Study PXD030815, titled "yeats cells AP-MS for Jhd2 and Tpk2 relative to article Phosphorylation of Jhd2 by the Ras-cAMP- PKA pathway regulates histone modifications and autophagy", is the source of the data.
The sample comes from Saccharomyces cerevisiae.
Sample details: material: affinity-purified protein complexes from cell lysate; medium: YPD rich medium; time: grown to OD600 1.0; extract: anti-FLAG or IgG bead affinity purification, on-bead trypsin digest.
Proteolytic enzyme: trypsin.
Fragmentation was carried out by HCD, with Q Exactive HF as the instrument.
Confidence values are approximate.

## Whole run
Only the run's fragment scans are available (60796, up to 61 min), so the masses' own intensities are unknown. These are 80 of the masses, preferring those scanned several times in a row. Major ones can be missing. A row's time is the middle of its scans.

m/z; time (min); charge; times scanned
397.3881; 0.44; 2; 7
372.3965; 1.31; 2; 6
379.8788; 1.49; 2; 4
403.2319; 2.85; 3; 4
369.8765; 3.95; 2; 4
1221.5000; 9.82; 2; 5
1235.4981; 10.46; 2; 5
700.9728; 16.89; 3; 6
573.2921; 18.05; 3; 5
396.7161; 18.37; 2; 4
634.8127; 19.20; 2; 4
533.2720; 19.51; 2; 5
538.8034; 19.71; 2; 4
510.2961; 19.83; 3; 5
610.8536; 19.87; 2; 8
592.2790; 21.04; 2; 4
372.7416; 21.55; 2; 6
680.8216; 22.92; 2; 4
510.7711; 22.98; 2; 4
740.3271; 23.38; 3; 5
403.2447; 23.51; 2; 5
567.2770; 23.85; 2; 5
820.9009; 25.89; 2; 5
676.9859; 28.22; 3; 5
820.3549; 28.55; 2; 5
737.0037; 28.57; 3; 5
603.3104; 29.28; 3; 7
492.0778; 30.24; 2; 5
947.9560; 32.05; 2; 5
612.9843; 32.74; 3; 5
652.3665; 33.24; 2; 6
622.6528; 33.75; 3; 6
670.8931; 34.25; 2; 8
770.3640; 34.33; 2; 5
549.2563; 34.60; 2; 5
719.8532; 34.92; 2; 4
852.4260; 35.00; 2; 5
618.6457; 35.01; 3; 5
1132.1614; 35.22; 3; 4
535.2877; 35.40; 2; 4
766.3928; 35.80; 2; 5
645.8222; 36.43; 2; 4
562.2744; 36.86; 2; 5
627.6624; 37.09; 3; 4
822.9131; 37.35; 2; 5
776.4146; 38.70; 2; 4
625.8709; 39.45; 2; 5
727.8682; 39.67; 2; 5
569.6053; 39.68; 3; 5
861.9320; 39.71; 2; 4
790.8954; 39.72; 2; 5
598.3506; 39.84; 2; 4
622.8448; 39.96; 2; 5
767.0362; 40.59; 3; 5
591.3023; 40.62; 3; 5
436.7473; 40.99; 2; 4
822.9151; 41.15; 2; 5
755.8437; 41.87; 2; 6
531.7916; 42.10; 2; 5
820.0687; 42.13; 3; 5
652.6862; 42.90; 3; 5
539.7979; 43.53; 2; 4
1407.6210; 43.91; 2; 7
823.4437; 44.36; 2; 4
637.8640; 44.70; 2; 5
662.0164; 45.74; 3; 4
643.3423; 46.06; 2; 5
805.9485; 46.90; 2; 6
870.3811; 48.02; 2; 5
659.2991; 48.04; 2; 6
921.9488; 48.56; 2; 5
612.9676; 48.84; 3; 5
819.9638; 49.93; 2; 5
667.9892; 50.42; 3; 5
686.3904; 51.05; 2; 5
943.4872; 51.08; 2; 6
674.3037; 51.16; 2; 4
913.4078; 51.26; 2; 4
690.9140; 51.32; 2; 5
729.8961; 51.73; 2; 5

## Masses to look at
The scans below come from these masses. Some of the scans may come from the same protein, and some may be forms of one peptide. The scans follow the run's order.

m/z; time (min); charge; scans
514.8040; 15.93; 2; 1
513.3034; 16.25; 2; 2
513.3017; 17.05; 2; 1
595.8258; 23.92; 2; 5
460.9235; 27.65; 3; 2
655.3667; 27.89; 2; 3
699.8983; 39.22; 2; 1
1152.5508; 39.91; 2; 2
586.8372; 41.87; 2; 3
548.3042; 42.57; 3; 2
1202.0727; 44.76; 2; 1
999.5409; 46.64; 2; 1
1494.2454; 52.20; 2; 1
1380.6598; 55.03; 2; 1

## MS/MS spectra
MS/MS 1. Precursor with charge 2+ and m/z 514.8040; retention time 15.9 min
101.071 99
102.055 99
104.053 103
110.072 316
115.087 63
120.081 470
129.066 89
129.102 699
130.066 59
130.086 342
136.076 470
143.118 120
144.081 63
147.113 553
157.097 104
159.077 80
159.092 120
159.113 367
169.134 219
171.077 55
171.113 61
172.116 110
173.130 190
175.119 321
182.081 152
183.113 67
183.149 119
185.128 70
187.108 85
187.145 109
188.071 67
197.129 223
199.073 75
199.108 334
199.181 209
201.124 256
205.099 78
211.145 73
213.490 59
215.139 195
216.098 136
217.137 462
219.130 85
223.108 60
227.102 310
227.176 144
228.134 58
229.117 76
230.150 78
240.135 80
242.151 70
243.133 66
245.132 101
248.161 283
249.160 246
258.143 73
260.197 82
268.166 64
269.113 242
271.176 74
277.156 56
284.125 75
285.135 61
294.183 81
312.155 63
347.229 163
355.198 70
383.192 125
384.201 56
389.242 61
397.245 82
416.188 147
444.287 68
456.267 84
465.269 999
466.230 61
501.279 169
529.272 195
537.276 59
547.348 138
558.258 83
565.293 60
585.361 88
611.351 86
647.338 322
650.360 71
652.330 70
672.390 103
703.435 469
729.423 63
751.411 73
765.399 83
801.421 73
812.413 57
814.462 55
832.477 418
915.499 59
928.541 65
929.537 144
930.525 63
Labelled peaks:
  102.06 immonium E
  129.10 y1-H2O+
  130.09 y1-NH3+
  147.11 y1+
  169.13 a2+
  197.13 b2+
  240.14 internal GVT-H2O
  258.14 internal GVT
  260.20 y2+
  284.13 internal PEG
  347.23 y3+
  355.20 a4+
  383.19 b4+
  456.27 y9-H2O++
  465.27 y9++
  547.35 y5+
  565.29 b6-H2O+
  703.44 y7+
  814.46 y8-H2O+
  832.48 y8+
  929.54 y9+
Call: VPEGVTVSIK (0.99)

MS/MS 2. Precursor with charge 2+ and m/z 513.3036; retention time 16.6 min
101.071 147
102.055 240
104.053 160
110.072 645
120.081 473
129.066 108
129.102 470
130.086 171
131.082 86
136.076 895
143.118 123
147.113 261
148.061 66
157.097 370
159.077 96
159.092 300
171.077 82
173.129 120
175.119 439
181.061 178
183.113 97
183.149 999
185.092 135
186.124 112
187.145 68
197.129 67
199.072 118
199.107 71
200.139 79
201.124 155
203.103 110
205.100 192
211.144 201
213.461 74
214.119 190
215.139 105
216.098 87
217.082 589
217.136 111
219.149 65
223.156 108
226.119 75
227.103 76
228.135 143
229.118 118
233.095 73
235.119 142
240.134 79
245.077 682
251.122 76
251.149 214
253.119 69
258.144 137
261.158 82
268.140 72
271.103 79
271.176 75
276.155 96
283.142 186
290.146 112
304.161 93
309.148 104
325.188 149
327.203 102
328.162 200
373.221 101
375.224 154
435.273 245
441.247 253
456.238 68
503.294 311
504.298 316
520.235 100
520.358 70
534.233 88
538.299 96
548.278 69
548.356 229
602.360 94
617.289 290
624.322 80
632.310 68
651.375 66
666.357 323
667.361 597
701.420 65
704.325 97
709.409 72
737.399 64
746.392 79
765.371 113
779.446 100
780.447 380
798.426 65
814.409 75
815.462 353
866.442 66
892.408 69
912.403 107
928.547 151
Labelled peaks:
  102.06 immonium E
  129.10 y1-H2O+
  130.09 y1-NH3+
  147.11 y1+
  183.15 a2+
  211.14 b2+
  258.14 y2-H2O+
  276.16 y2+
  325.19 b3+
  375.22 y3+
  504.30 prec-H2O++
  538.30 b5+
  701.42 y6+
  815.46 y7+
  928.55 y8+
Call: PINVNIVEK (0.98)

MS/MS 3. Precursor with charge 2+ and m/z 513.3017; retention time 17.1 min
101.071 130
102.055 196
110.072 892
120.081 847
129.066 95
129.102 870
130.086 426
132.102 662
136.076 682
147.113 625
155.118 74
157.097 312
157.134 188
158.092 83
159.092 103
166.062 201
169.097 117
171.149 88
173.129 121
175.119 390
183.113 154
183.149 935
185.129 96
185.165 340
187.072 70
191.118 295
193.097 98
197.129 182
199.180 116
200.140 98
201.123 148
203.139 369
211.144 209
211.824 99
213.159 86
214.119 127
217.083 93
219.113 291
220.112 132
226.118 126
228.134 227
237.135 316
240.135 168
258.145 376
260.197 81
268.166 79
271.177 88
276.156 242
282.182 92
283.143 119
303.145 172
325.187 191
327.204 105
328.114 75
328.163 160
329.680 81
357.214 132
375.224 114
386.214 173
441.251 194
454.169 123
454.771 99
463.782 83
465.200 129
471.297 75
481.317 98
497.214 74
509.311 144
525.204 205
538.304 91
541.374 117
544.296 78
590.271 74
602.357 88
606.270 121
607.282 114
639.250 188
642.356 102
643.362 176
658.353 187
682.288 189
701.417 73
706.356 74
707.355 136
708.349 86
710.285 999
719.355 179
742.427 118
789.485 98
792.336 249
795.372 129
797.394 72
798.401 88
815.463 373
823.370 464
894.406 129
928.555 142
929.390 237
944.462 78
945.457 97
Same precursor as scan 2 and at about the same time. Shared peaks include that scan's b3+, b5+, y1+, y2+, y3+, y6+, y7+ and y8+.
Labelled peaks:
  102.06 immonium E
  129.10 y1-H2O+
  130.09 y1-NH3+
  147.11 y1+
  183.15 a2+
  211.14 b2+
  258.15 y2-H2O+
  276.16 y2+
  325.19 b3+
  357.21 y3-H2O+
  375.22 y3+
  538.30 b5+
  602.36 y5+
  701.42 y6+
  815.46 y7+
  928.56 y8+
Call: PINVNIVEK (0.99)

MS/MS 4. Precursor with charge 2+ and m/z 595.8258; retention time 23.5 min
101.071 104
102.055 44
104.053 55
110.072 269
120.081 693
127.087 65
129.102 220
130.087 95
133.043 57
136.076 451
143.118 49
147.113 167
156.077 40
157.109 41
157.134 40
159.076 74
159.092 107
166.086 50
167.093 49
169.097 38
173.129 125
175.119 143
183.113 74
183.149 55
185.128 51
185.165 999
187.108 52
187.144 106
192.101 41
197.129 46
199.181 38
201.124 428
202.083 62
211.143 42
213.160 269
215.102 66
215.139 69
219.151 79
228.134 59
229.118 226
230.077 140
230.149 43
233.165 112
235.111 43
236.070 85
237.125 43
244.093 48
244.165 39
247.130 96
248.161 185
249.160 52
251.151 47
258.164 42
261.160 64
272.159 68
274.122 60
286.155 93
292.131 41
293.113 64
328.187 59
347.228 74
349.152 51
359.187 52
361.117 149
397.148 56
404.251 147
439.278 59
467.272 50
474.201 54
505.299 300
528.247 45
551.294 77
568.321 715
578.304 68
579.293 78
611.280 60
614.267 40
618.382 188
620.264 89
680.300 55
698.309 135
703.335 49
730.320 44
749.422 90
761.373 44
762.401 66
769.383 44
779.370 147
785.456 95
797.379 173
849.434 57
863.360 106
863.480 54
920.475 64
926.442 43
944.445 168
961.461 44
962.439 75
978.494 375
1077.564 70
Labelled peaks:
  104.05 immonium M
  129.10 y1-H2O+
  130.09 y1-NH3+
  147.11 y1+
  185.17 a2+
  213.16 b2+
  230.15 y2-H2O+
  248.16 y2+
  272.16 internal ITG
  328.19 b3+
  347.23 y3+
  361.12 internal DNM
  404.25 y4+
  474.20 internal DNMI
  505.30 y5+
  618.38 y6+
  749.42 y7+
  961.46 y9-NH3+
  978.49 y9+
  1077.56 y10+
Call: LVDNMITGVTK (0.99)

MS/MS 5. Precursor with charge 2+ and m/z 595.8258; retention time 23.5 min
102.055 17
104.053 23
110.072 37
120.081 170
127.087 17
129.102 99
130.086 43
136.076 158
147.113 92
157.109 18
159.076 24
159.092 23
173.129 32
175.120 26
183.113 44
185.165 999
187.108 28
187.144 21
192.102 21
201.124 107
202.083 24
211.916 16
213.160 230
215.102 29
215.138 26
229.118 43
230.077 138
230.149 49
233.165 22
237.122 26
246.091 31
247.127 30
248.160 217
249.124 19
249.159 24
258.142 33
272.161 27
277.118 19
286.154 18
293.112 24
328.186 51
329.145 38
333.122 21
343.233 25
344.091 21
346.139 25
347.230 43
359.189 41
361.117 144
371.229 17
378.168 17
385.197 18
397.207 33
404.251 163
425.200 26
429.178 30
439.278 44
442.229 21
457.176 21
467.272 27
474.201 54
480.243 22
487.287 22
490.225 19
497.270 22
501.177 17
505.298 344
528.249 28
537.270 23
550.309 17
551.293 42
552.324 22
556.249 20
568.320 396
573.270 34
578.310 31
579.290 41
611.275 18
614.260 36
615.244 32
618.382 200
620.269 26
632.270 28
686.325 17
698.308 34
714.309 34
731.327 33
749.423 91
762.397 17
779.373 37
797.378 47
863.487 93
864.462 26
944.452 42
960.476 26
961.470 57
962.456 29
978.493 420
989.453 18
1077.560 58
Same precursor as scan 4 and at about the same time. Shared peaks include scan 4's y2+, y3+, y4+, y5+, y6+, y7+, y9+ and y10+.
Labelled peaks:
  104.05 immonium M
  129.10 y1-H2O+
  130.09 y1-NH3+
  147.11 y1+
  159.08 internal TG
  173.13 internal VT-CO
  183.11 internal VT-H2O
  185.17 a2+
  187.11 internal VD-CO
  187.14 internal IT-CO
  201.12 internal VT
  202.08 internal DN-CO
  213.16 b2+
  215.10 internal VD
  215.14 internal IT
  230.08 internal DN
  230.15 y2-H2O+
  246.09 internal NM
  248.16 y2+
  272.16 internal ITG
  328.19 b3+
  329.15 internal VDN
  347.23 y3+
  361.12 internal DNM
  371.23 internal ITGV
  404.25 y4+
  425.20 b4-NH3+
  442.23 b4+
  474.20 internal DNMI
  487.29 y5-H2O+
  505.30 y5+
  556.25 b5-NH3+
  573.27 b5+
  618.38 y6+
  749.42 y7+
  960.48 y9-H2O+
  961.47 y9-NH3+
  978.49 y9+
  1077.56 y10+
Call: LVDNMITGVTK (0.99)

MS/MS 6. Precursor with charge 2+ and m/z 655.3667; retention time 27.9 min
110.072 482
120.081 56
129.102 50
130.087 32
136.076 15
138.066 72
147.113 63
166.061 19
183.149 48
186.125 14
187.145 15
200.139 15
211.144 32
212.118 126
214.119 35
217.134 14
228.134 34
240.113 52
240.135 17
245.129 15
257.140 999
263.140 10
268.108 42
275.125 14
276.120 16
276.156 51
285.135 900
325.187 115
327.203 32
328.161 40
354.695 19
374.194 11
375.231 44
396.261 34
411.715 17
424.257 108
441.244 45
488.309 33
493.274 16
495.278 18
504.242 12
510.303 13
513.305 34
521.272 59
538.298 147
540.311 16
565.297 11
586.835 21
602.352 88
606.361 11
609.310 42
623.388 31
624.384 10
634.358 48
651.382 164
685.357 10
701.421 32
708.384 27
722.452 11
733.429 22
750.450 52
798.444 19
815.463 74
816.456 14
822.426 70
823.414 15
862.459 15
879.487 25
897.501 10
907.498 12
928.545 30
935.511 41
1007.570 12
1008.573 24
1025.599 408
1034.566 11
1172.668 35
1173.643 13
Relative to scan 2, the neutral mass is about 284.13 Da heavier. The peaks in common include scan 2's y1+, y2+, y6+, y7+ and y8+. Shifted by that mass: scan 2's b3+ to 609.31 (b5+ here), b5+ to 822.43 (b7+ here).
Labelled peaks:
  110.07 immonium H
  120.08 immonium F
  129.10 y1-H2O+
  130.09 y1-NH3+
  147.11 y1+
  183.15 internal PI-CO
  186.13 internal NV-CO
  200.14 internal IN-CO
  211.14 internal PI
  214.12 internal NV
  217.13 internal FP-CO
  228.13 internal IN
  245.13 internal FP
  257.14 a2+
  276.16 y2+
  285.14 b2+
  325.19 internal PIN
  327.20 internal INV
  328.16 internal NVN
  354.70 b6++
  411.72 b7++
  424.26 internal PINV
  441.24 internal INVN
  488.31 y4+
  513.31 y9++
  538.30 internal PINVN
  586.84 y10++
  602.35 y5+
  609.31 b5+
  651.38 internal PINVNI
  701.42 y6+
  708.38 b6+
  815.46 y7+
  822.43 b7+
  928.55 y8+
  935.51 b8+
  1008.57 y9-NH3+
  1025.60 y9+
  1172.67 y10+
Call: HFPINVNIVEK (0.99)

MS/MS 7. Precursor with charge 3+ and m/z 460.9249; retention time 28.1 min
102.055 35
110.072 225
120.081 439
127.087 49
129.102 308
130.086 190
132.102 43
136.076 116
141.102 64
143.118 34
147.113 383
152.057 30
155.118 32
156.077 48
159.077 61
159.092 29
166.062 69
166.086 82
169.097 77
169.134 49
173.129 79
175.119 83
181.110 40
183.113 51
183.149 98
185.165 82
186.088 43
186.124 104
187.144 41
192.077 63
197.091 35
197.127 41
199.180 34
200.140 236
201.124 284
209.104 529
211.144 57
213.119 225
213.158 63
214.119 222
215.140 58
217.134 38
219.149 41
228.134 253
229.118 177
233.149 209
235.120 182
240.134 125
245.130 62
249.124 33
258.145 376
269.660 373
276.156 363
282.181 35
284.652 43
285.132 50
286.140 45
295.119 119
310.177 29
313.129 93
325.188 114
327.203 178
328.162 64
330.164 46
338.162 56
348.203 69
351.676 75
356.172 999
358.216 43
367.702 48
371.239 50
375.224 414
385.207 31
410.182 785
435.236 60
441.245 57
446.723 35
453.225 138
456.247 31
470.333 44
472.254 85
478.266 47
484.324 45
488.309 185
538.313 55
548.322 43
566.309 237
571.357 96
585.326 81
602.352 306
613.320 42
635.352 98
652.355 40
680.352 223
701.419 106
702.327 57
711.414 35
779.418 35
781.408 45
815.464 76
Against scan 6, this peptide measures about 71.03 Da heavier. Shared peaks include that scan's y1+, y2+, y4+, y5+, y6+ and y7+. Shifted by that mass: scan 6's b2+ to 356.17 (b3+ here), b5+ to 680.35 (b6+ here), b6+ to 779.42 (b7+ here).
Labelled peaks:
  102.06 immonium E
  110.07 immonium H
  120.08 immonium F
  129.10 y1-H2O+
  130.09 y1-NH3+
  147.11 y1+
  181.11 a2+
  183.15 internal PI-CO
  185.17 internal IV-CO
  186.12 internal NV-CO
  200.14 internal IN-CO
  201.12 internal VE-CO
  209.10 b2+
  211.14 internal PI
  213.16 internal IV
  214.12 internal NV
  217.13 internal FP-CO
  228.13 internal IN
  229.12 internal VE
  245.13 internal FP
  258.15 y2-H2O+
  276.16 y2+
  325.19 internal PIN
  327.20 internal INV
  328.16 internal NVN
  338.16 b3-H2O+
  356.17 b3+
  375.22 y3+
  441.25 internal INVN
  453.23 b4+
  456.25 internal NIVE
  472.25 internal FPIN
  488.31 y4+
  538.31 a5+
  566.31 b5+
  585.33 y5-NH3+
  602.35 y5+
  652.36 a6+
  680.35 b6+
  701.42 y6+
  779.42 b7+
  815.46 y7+
Call: AHFPINVNIVEK (0.99)

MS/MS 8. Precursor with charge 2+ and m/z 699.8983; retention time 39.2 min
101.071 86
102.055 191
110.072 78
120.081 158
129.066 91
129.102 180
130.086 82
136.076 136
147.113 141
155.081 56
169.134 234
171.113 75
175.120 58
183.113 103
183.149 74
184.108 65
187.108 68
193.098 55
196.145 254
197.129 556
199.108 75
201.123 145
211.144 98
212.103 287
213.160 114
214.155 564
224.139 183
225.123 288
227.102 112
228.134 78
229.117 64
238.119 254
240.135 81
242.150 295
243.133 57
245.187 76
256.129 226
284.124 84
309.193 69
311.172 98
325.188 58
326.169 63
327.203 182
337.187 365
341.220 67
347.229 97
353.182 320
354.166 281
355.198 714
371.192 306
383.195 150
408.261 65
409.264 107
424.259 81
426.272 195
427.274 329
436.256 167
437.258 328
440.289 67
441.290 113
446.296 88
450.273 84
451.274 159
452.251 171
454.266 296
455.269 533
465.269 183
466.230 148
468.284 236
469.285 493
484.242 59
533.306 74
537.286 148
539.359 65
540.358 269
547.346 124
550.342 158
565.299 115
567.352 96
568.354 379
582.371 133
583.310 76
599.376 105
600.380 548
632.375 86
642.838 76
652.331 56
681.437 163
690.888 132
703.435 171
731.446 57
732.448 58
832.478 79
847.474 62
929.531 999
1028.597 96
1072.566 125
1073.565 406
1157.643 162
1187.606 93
Against scan 1, the neutral mass is about 370.19 Da heavier. Recurring here: that scan's y1+, y3+, y5+, y7+, y8+, y9+ and y9++.
Labelled peaks:
  101.07 a1+
  102.06 immonium E
  129.10 y1-H2O+
  130.09 y1-NH3+
  147.11 y1+
  214.16 a2+
  224.14 b2-H2O+
  225.12 b2-NH3+
  242.15 b2+
  284.12 internal PEG
  326.17 internal EVP
  347.23 y3+
  353.18 b3-H2O+
  354.17 b3-NH3+
  371.19 b3+
  383.20 internal VPEG
  446.30 y4+
  452.25 b4-H2O+
  465.27 y9++
  484.24 internal PEGVT
  547.35 y5+
  583.31 internal PEGVTV
  690.89 prec-H2O++
  703.44 y7+
  832.48 y8+
  929.53 y9+
  1028.60 y10+
  1157.64 y11+
Call: QIEVPEGVTVSIK (0.99)

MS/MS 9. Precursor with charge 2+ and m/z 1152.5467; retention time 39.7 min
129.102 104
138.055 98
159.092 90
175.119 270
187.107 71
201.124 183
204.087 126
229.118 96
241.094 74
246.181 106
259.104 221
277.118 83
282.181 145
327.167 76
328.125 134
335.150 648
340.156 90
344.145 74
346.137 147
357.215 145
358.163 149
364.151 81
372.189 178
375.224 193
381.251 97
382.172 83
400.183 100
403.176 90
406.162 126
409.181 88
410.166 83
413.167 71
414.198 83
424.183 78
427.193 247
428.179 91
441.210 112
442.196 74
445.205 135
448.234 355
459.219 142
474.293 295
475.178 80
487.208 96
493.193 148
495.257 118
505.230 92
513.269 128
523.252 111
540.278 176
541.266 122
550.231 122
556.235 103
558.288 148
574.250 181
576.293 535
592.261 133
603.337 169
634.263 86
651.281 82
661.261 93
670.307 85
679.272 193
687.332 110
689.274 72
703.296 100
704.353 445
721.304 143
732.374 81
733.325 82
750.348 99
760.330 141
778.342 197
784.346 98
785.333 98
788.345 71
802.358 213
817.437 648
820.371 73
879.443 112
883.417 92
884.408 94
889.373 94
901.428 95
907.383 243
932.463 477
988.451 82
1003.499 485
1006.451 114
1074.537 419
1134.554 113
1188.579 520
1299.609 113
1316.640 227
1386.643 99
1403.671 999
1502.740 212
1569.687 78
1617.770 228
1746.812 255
Labelled peaks:
  175.12 y1+
  187.11 internal SV
  201.12 b2+
  229.12 internal VE
  241.09 internal SGN-H2O
  259.10 internal SGN
  335.15 y2+
  344.15 internal VED
  346.14 internal SGNS
  372.19 b4+
  441.21 b5-H2O+
  442.20 b5-NH3+
  448.23 y3+
  459.22 b5+
  540.28 b6-H2O+
  541.27 b6-NH3+
  558.29 b6+
  576.29 y4+
  670.31 b7-NH3+
  687.33 b7+
  704.35 y5+
  784.35 b8-H2O+
  785.33 b8-NH3+
  802.36 b8+
  817.44 y6+
  883.42 b9-H2O+
  884.41 b9-NH3+
  901.43 b9+
  932.46 y7+
  988.45 b10+
  1003.50 y8+
  1074.54 y9+
  1188.58 y10+
  1299.61 y11-NH3+
  1316.64 y11+
  1386.64 y12-NH3+
  1403.67 y12+
  1502.74 y13+
  1617.77 y14+
  1746.81 y15+
Call: LSGNSVEDVSQNAADLQQIC(cam)R (0.99)

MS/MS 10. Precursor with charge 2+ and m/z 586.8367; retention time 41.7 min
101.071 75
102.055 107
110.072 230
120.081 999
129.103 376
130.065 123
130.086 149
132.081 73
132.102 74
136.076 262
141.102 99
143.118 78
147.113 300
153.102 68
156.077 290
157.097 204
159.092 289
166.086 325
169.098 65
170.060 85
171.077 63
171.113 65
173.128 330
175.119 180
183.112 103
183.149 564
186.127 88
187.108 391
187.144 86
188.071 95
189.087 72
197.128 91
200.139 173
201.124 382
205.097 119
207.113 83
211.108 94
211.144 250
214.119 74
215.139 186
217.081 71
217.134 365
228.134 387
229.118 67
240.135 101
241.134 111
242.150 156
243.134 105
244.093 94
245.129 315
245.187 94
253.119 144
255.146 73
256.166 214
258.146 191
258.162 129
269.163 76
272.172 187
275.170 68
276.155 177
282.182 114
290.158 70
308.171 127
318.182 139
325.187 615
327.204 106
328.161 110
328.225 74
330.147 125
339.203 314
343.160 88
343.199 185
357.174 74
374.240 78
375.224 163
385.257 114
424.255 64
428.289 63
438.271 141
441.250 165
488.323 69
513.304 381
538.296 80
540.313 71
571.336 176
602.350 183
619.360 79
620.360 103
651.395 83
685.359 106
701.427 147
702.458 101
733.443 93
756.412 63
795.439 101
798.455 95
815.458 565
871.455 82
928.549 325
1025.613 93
Against scan 6, this peptide measures about 137.06 Da lighter. Shared peaks include that scan's y1+, y2+, y5+, y6+, y7+, y8+, y9+ and y9++. Shifted by that mass: that scan's b7+ to 685.36 (b6+ here), b8+ to 798.46 (b7+ here).
Labelled peaks:
  102.06 immonium E
  120.08 immonium F
  129.10 y1-H2O+
  130.09 y1-NH3+
  147.11 y1+
  217.13 a2+
  245.13 b2+
  258.15 y2-H2O+
  276.16 y2+
  325.19 internal PIN
  327.20 internal INV
  328.16 internal NVN
  375.22 y3+
  424.26 internal PINV
  513.30 y9++
  538.30 internal PINVN
  602.35 y5+
  685.36 b6+
  701.43 y6+
  798.46 b7+
  815.46 y7+
  928.55 y8+
  1025.61 y9+
Call: FPINVNIVEK (0.99)

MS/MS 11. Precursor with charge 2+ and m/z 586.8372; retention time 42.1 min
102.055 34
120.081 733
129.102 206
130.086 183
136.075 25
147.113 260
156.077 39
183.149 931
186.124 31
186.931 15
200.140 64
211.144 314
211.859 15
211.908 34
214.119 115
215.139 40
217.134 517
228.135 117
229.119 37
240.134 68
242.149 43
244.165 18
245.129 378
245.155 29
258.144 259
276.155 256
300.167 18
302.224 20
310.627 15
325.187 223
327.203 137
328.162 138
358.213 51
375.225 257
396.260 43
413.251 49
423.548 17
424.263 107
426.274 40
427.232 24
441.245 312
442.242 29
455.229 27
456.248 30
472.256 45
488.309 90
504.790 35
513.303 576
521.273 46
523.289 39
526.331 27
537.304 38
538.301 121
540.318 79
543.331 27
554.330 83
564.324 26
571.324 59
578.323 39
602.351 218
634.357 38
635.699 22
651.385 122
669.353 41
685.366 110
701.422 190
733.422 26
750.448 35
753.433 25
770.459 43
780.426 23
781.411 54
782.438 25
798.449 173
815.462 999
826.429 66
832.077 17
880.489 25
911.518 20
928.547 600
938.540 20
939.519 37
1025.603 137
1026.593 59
The same precursor as scan 10 and at about the same time. Shared peaks include that scan's y2+, y3+, y5+, y6+, y7+, y8+, y9+ and y9++.
Labelled peaks:
  102.06 immonium E
  120.08 immonium F
  129.10 y1-H2O+
  130.09 y1-NH3+
  147.11 y1+
  183.15 internal PI-CO
  186.12 internal NV-CO
  200.14 internal IN-CO
  211.14 internal PI
  214.12 internal NV
  217.13 a2+
  228.14 internal IN
  229.12 internal VE
  245.13 b2+
  258.14 y2-H2O+
  276.16 y2+
  325.19 internal PIN
  327.20 internal INV
  328.16 internal NVN
  358.21 b3+
  375.23 y3+
  426.27 internal VNIV
  441.25 internal INVN
  455.23 b4-NH3+
  456.25 internal NIVE
  472.26 b4+
  488.31 y4+
  504.79 y9-NH3++
  513.30 y9++
  538.30 internal PINVN
  543.33 a5+
  571.32 b5+
  578.32 prec-NH3++
  602.35 y5+
  651.39 internal PINVNI
  685.37 b6+
  701.42 y6+
  770.46 a7+
  798.45 b7+
  815.46 y7+
  880.49 b8-NH3+
  911.52 y8-NH3+
  928.55 y8+
  1025.60 y9+
Call: FPINVNIVEK (0.99)

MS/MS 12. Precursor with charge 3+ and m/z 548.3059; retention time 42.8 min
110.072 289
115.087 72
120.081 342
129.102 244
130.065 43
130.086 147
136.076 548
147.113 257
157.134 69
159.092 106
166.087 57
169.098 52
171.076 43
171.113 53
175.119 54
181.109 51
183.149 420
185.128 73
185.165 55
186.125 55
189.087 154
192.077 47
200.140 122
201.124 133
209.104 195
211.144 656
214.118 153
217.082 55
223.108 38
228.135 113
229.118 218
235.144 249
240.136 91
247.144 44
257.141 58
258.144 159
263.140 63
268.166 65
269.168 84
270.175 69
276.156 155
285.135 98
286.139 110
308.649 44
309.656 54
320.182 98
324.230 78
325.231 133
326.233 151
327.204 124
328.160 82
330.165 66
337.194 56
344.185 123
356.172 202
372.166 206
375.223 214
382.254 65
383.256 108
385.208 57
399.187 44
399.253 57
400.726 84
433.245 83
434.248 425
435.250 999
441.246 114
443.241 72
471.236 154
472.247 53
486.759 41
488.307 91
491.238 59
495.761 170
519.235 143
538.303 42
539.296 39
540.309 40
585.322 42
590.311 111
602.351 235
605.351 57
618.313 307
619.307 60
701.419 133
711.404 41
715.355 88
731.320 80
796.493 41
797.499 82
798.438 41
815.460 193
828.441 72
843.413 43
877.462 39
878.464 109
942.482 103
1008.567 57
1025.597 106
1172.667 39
Against scan 7, the neutral mass is about 262.14 Da heavier. The peaks in common include scan 7's y1+, y2+, y3+, y4+, y5+, y6+ and y7+. Shifted by that mass: that scan's b2+ to 471.24 (b4+ here), b4+ to 715.36 (b6+ here), b5+ to 828.44 (b7+ here), b6+ to 942.48 (b8+ here).
Labelled peaks:
  110.07 immonium H
  120.08 immonium F
  129.10 y1-H2O+
  130.09 y1-NH3+
  136.08 immonium Y
  147.11 y1+
  235.14 a2+
  258.14 y2-H2O+
  263.14 b2+
  276.16 y2+
  309.66 b5++
  327.20 internal INV
  328.16 internal NVN
  356.17 internal AHF
  372.17 internal YAH
  375.22 y3+
  441.25 internal INVN
  443.24 a4+
  471.24 b4+
  488.31 y4+
  519.24 internal YAHF
  585.32 y5-NH3+
  602.35 y5+
  701.42 y6+
  715.36 b6+
  798.44 y7-NH3+
  815.46 y7+
  828.44 b7+
  942.48 b8+
  1008.57 y9-NH3+
  1025.60 y9+
  1172.67 y10+
Call: VYAHFPINVNIVEK (0.99)

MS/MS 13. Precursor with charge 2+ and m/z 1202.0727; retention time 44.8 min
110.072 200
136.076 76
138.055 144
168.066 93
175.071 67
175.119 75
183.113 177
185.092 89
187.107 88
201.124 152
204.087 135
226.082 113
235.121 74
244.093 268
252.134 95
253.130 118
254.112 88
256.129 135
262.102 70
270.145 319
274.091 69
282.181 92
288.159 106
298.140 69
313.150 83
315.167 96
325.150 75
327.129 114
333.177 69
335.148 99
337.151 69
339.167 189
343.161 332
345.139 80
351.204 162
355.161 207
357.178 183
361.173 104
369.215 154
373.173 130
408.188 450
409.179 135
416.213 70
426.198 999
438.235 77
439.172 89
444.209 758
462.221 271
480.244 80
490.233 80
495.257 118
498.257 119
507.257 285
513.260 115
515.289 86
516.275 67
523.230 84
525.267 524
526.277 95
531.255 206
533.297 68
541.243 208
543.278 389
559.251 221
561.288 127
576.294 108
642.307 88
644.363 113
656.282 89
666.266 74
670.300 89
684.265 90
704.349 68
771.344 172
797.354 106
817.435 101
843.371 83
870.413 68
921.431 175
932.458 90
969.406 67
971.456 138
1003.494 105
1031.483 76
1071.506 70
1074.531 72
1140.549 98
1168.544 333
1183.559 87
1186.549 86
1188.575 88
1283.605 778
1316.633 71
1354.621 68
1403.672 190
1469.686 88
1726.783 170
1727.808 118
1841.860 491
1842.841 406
Against scan 9, the neutral mass is about 99.05 Da heavier. The peaks in common include that scan's y5+, y6+, y7+, y8+, y9+, y10+, y11+ and y12+.
Labelled peaks:
  175.12 y1+
  282.18 b3-H2O+
  335.15 y2+
  576.29 y4+
  704.35 y5+
  817.44 y6+
  932.46 y7+
  1003.49 y8+
  1074.53 y9+
  1188.58 y10+
  1316.63 y11+
  1403.67 y12+
Call: VLSGNSVEDVSQNAADLQQIC(cam)R (0.90)

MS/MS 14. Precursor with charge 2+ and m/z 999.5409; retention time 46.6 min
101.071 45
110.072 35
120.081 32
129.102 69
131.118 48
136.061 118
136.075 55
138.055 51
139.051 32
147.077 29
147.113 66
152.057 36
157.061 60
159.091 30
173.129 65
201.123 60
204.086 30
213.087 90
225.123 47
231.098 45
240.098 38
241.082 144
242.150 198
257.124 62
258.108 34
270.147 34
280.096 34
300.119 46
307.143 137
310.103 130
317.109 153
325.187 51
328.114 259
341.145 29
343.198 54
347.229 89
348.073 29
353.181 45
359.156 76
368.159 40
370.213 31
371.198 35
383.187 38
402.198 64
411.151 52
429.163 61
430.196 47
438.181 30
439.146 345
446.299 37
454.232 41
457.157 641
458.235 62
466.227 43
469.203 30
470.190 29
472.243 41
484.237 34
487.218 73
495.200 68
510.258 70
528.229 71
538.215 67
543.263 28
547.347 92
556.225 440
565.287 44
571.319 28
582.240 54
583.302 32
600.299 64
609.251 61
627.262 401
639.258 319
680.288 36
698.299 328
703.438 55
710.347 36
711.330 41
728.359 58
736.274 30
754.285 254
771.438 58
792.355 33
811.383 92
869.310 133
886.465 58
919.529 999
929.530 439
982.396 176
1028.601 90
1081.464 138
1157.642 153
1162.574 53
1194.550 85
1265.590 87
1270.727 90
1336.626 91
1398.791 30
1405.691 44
Against scan 8, this peptide measures about 599.29 Da heavier. Recurring here: scan 8's y1+, y3+, y4+, y5+, y7+, y9+, y10+ and y11+.
Labelled peaks:
  101.07 immonium Q
  129.10 y1-H2O+
  147.11 y1+
  225.12 b2-NH3+
  242.15 b2+
  325.19 b3-H2O+
  343.20 b3+
  347.23 y3+
  446.30 y4+
  454.23 b4-H2O+
  472.24 b4+
  547.35 y5+
  600.30 b5+
  703.44 y7+
  710.35 b6-H2O+
  711.33 b6-NH3+
  728.36 b6+
  929.53 y9+
  1028.60 y10+
  1157.64 y11+
  1270.73 y12+
  1398.79 y13+
Call: IQTEQQIEVPEGVTVSIK (0.99)

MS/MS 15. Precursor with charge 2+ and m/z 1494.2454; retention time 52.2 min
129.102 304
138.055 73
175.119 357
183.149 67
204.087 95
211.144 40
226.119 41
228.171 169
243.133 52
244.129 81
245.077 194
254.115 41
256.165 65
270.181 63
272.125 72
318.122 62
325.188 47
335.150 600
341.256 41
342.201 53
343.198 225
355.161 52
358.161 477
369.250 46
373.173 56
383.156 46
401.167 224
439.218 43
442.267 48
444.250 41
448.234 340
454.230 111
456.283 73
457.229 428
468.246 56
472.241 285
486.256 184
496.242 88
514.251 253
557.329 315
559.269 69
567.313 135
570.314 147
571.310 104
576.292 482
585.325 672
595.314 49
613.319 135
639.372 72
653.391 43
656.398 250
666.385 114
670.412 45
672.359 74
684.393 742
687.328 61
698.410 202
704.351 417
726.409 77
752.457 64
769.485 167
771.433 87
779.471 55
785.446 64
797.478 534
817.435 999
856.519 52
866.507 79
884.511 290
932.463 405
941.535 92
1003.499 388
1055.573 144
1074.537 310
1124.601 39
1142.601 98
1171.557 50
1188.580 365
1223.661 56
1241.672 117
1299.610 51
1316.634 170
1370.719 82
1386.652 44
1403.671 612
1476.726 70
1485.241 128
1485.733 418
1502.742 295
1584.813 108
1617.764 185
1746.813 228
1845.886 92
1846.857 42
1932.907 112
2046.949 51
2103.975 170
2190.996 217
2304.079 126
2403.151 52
Compared with scan 13, this peptide measures about 584.35 Da heavier. The peaks in common include that scan's y5+, y6+, y7+, y8+, y9+, y10+, y11+ and y12+.
Labelled peaks:
  175.12 y1+
  211.14 b2-NH3+
  228.17 b2+
  243.13 internal EI
  244.13 internal KD
  245.08 internal DE
  318.12 y2-NH3+
  325.19 b3-H2O+
  335.15 y2+
  342.20 internal EIV
  343.20 b3+
  355.16 internal KDE-H2O
  358.16 internal DEI
  373.17 internal KDE
  448.23 y3+
  454.23 b4-H2O+
  457.23 internal DEIV
  472.24 b4+
  486.26 internal KDEI
  557.33 a5+
  559.27 y4-NH3+
  567.31 b5-H2O+
  576.29 y4+
  585.33 b5+
  656.40 a6+
  666.39 b6-H2O+
  684.39 b6+
  687.33 y5-NH3+
  704.35 y5+
  769.49 a7+
  779.47 b7-H2O+
  797.48 b7+
  817.44 y6+
  856.52 a8+
  866.51 b8-H2O+
  884.51 b8+
  932.46 y7+
  941.54 b9+
  1003.50 y8+
  1055.57 b10+
  1074.54 y9+
  1124.60 b11-H2O+
  1142.60 b11+
  1171.56 y10-NH3+
  1188.58 y10+
  1223.66 b12-H2O+
  1241.67 b12+
  1299.61 y11-NH3+
  1316.63 y11+
  1370.72 b13+
  1386.65 y12-NH3+
  1403.67 y12+
  1485.24 prec-H2O++
  1485.73 b14+
  1502.74 y13+
  1584.81 b15+
  1617.76 y14+
  1746.81 y15+
  1845.89 y16+
  1932.91 y17+
  2046.95 y18+
  2103.98 y19+
  2191.00 y20+
  2304.08 y21+
  2403.15 y22+
Call: VKDEIVLSGNSVEDVSQNAADLQQIC(cam)R (0.98)

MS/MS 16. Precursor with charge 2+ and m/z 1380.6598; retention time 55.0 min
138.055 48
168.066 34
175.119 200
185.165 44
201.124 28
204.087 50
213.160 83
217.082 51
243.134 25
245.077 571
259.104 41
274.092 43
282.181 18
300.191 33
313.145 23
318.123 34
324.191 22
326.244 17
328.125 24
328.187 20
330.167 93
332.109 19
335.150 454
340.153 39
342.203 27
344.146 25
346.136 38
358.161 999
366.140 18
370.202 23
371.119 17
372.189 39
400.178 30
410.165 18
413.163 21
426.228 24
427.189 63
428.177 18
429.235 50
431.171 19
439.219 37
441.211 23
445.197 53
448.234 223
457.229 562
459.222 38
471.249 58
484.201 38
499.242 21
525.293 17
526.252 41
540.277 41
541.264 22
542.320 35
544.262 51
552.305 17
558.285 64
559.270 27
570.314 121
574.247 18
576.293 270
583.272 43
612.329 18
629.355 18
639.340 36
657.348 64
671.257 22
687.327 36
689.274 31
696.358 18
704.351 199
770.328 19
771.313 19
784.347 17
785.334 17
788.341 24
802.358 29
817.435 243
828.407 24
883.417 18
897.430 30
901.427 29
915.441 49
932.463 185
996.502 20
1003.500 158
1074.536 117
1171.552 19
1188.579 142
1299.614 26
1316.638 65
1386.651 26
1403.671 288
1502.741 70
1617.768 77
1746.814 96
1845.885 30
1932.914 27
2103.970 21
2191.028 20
Relative to scan 15, the neutral mass is about 227.17 Da lighter. The peaks in common include scan 15's y11+, y12+, y13+, y14+, y15+, y16+, y17+ and y19+. Shifted by that mass: that scan's b4+ to 245.08 (b2+ here), b5+ to 358.16 (b3+ here), b6+ to 457.23 (b4+ here), b7+ to 570.31 (b5+ here), b8+ to 657.35 (b6+ here).
Labelled peaks:
  175.12 y1+
  185.17 internal IV-CO
  201.12 internal LS
  213.16 internal IV
  217.08 a2+
  243.13 internal EI
  245.08 b2+
  259.10 internal SGN
  282.18 internal VLS-H2O
  300.19 internal VLS
  318.12 y2-NH3+
  324.19 internal EIV-H2O
  326.24 internal IVL
  330.17 a3+
  335.15 y2+
  340.15 b3-H2O+
  342.20 internal EIV
  344.15 internal VED
  346.14 internal SGNS
  358.16 b3+
  372.19 internal LSGN
  429.24 a4+
  439.22 b4-H2O+
  448.23 y3+
  457.23 b4+
  542.32 a5+
  552.31 b5-H2O+
  558.29 y4-H2O+
  559.27 y4-NH3+
  570.31 b5+
  576.29 y4+
  629.36 a6+
  639.34 b6-H2O+
  657.35 b6+
  687.33 y5-NH3+
  696.36 b7-H2O+
  704.35 y5+
  817.44 y6+
  828.41 b8+
  897.43 b9-H2O+
  915.44 b9+
  932.46 y7+
  996.50 b10-H2O+
  1003.50 y8+
  1074.54 y9+
  1171.55 y10-NH3+
  1188.58 y10+
  1299.61 y11-NH3+
  1316.64 y11+
  1386.65 y12-NH3+
  1403.67 y12+
  1502.74 y13+
  1617.77 y14+
  1746.81 y15+
  1845.89 y16+
  1932.91 y17+
  2103.97 y19+
Call: DEIVLSGNSVEDVSQNAADLQQIC(cam)R (0.99)

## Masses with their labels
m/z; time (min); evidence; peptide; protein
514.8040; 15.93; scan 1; VPEGVTVSIK; RPL9A
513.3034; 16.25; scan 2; PINVNIVEK; RPL9A (or a close relative)
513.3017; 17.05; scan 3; PINVNIVEK; RPL9A (or a close relative)
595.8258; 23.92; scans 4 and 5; LVDNMITGVTK; RPL9A (or a close relative)
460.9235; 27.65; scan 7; AHFPINVNIVEK; RPL9A (or a close relative)
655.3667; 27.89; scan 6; HFPINVNIVEK; RPL9A (or a close relative)
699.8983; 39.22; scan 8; QIEVPEGVTVSIK; RPL9A
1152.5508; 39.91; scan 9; LSGNSVEDVSQNAADLQQIC(cam)R; RPL9A (or a close relative)
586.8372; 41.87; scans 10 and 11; FPINVNIVEK; RPL9A (or a close relative)
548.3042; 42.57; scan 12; VYAHFPINVNIVEK; RPL9A (or a close relative)
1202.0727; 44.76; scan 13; VLSGNSVEDVSQNAADLQQIC(cam)R; RPL9A (or a close relative)
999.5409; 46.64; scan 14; IQTEQQIEVPEGVTVSIK; RPL9A
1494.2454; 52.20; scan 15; VKDEIVLSGNSVEDVSQNAADLQQIC(cam)R; RPL9A (or a close relative)
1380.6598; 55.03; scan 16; DEIVLSGNSVEDVSQNAADLQQIC(cam)R; RPL9A (or a close relative)

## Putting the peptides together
- Scans 1, 2, 3, 4, 5, 6, 7, 8, 9, 10, 11, 12, 13, 14, 15 and 16: 13 peptides of Large ribosomal subunit protein uL6A (RPL9A, P05738). These scans cover residues 4-21, 74-84, 93-106 and 140-166 of its 191 residues. 10 of the peptides could also come from a close relative.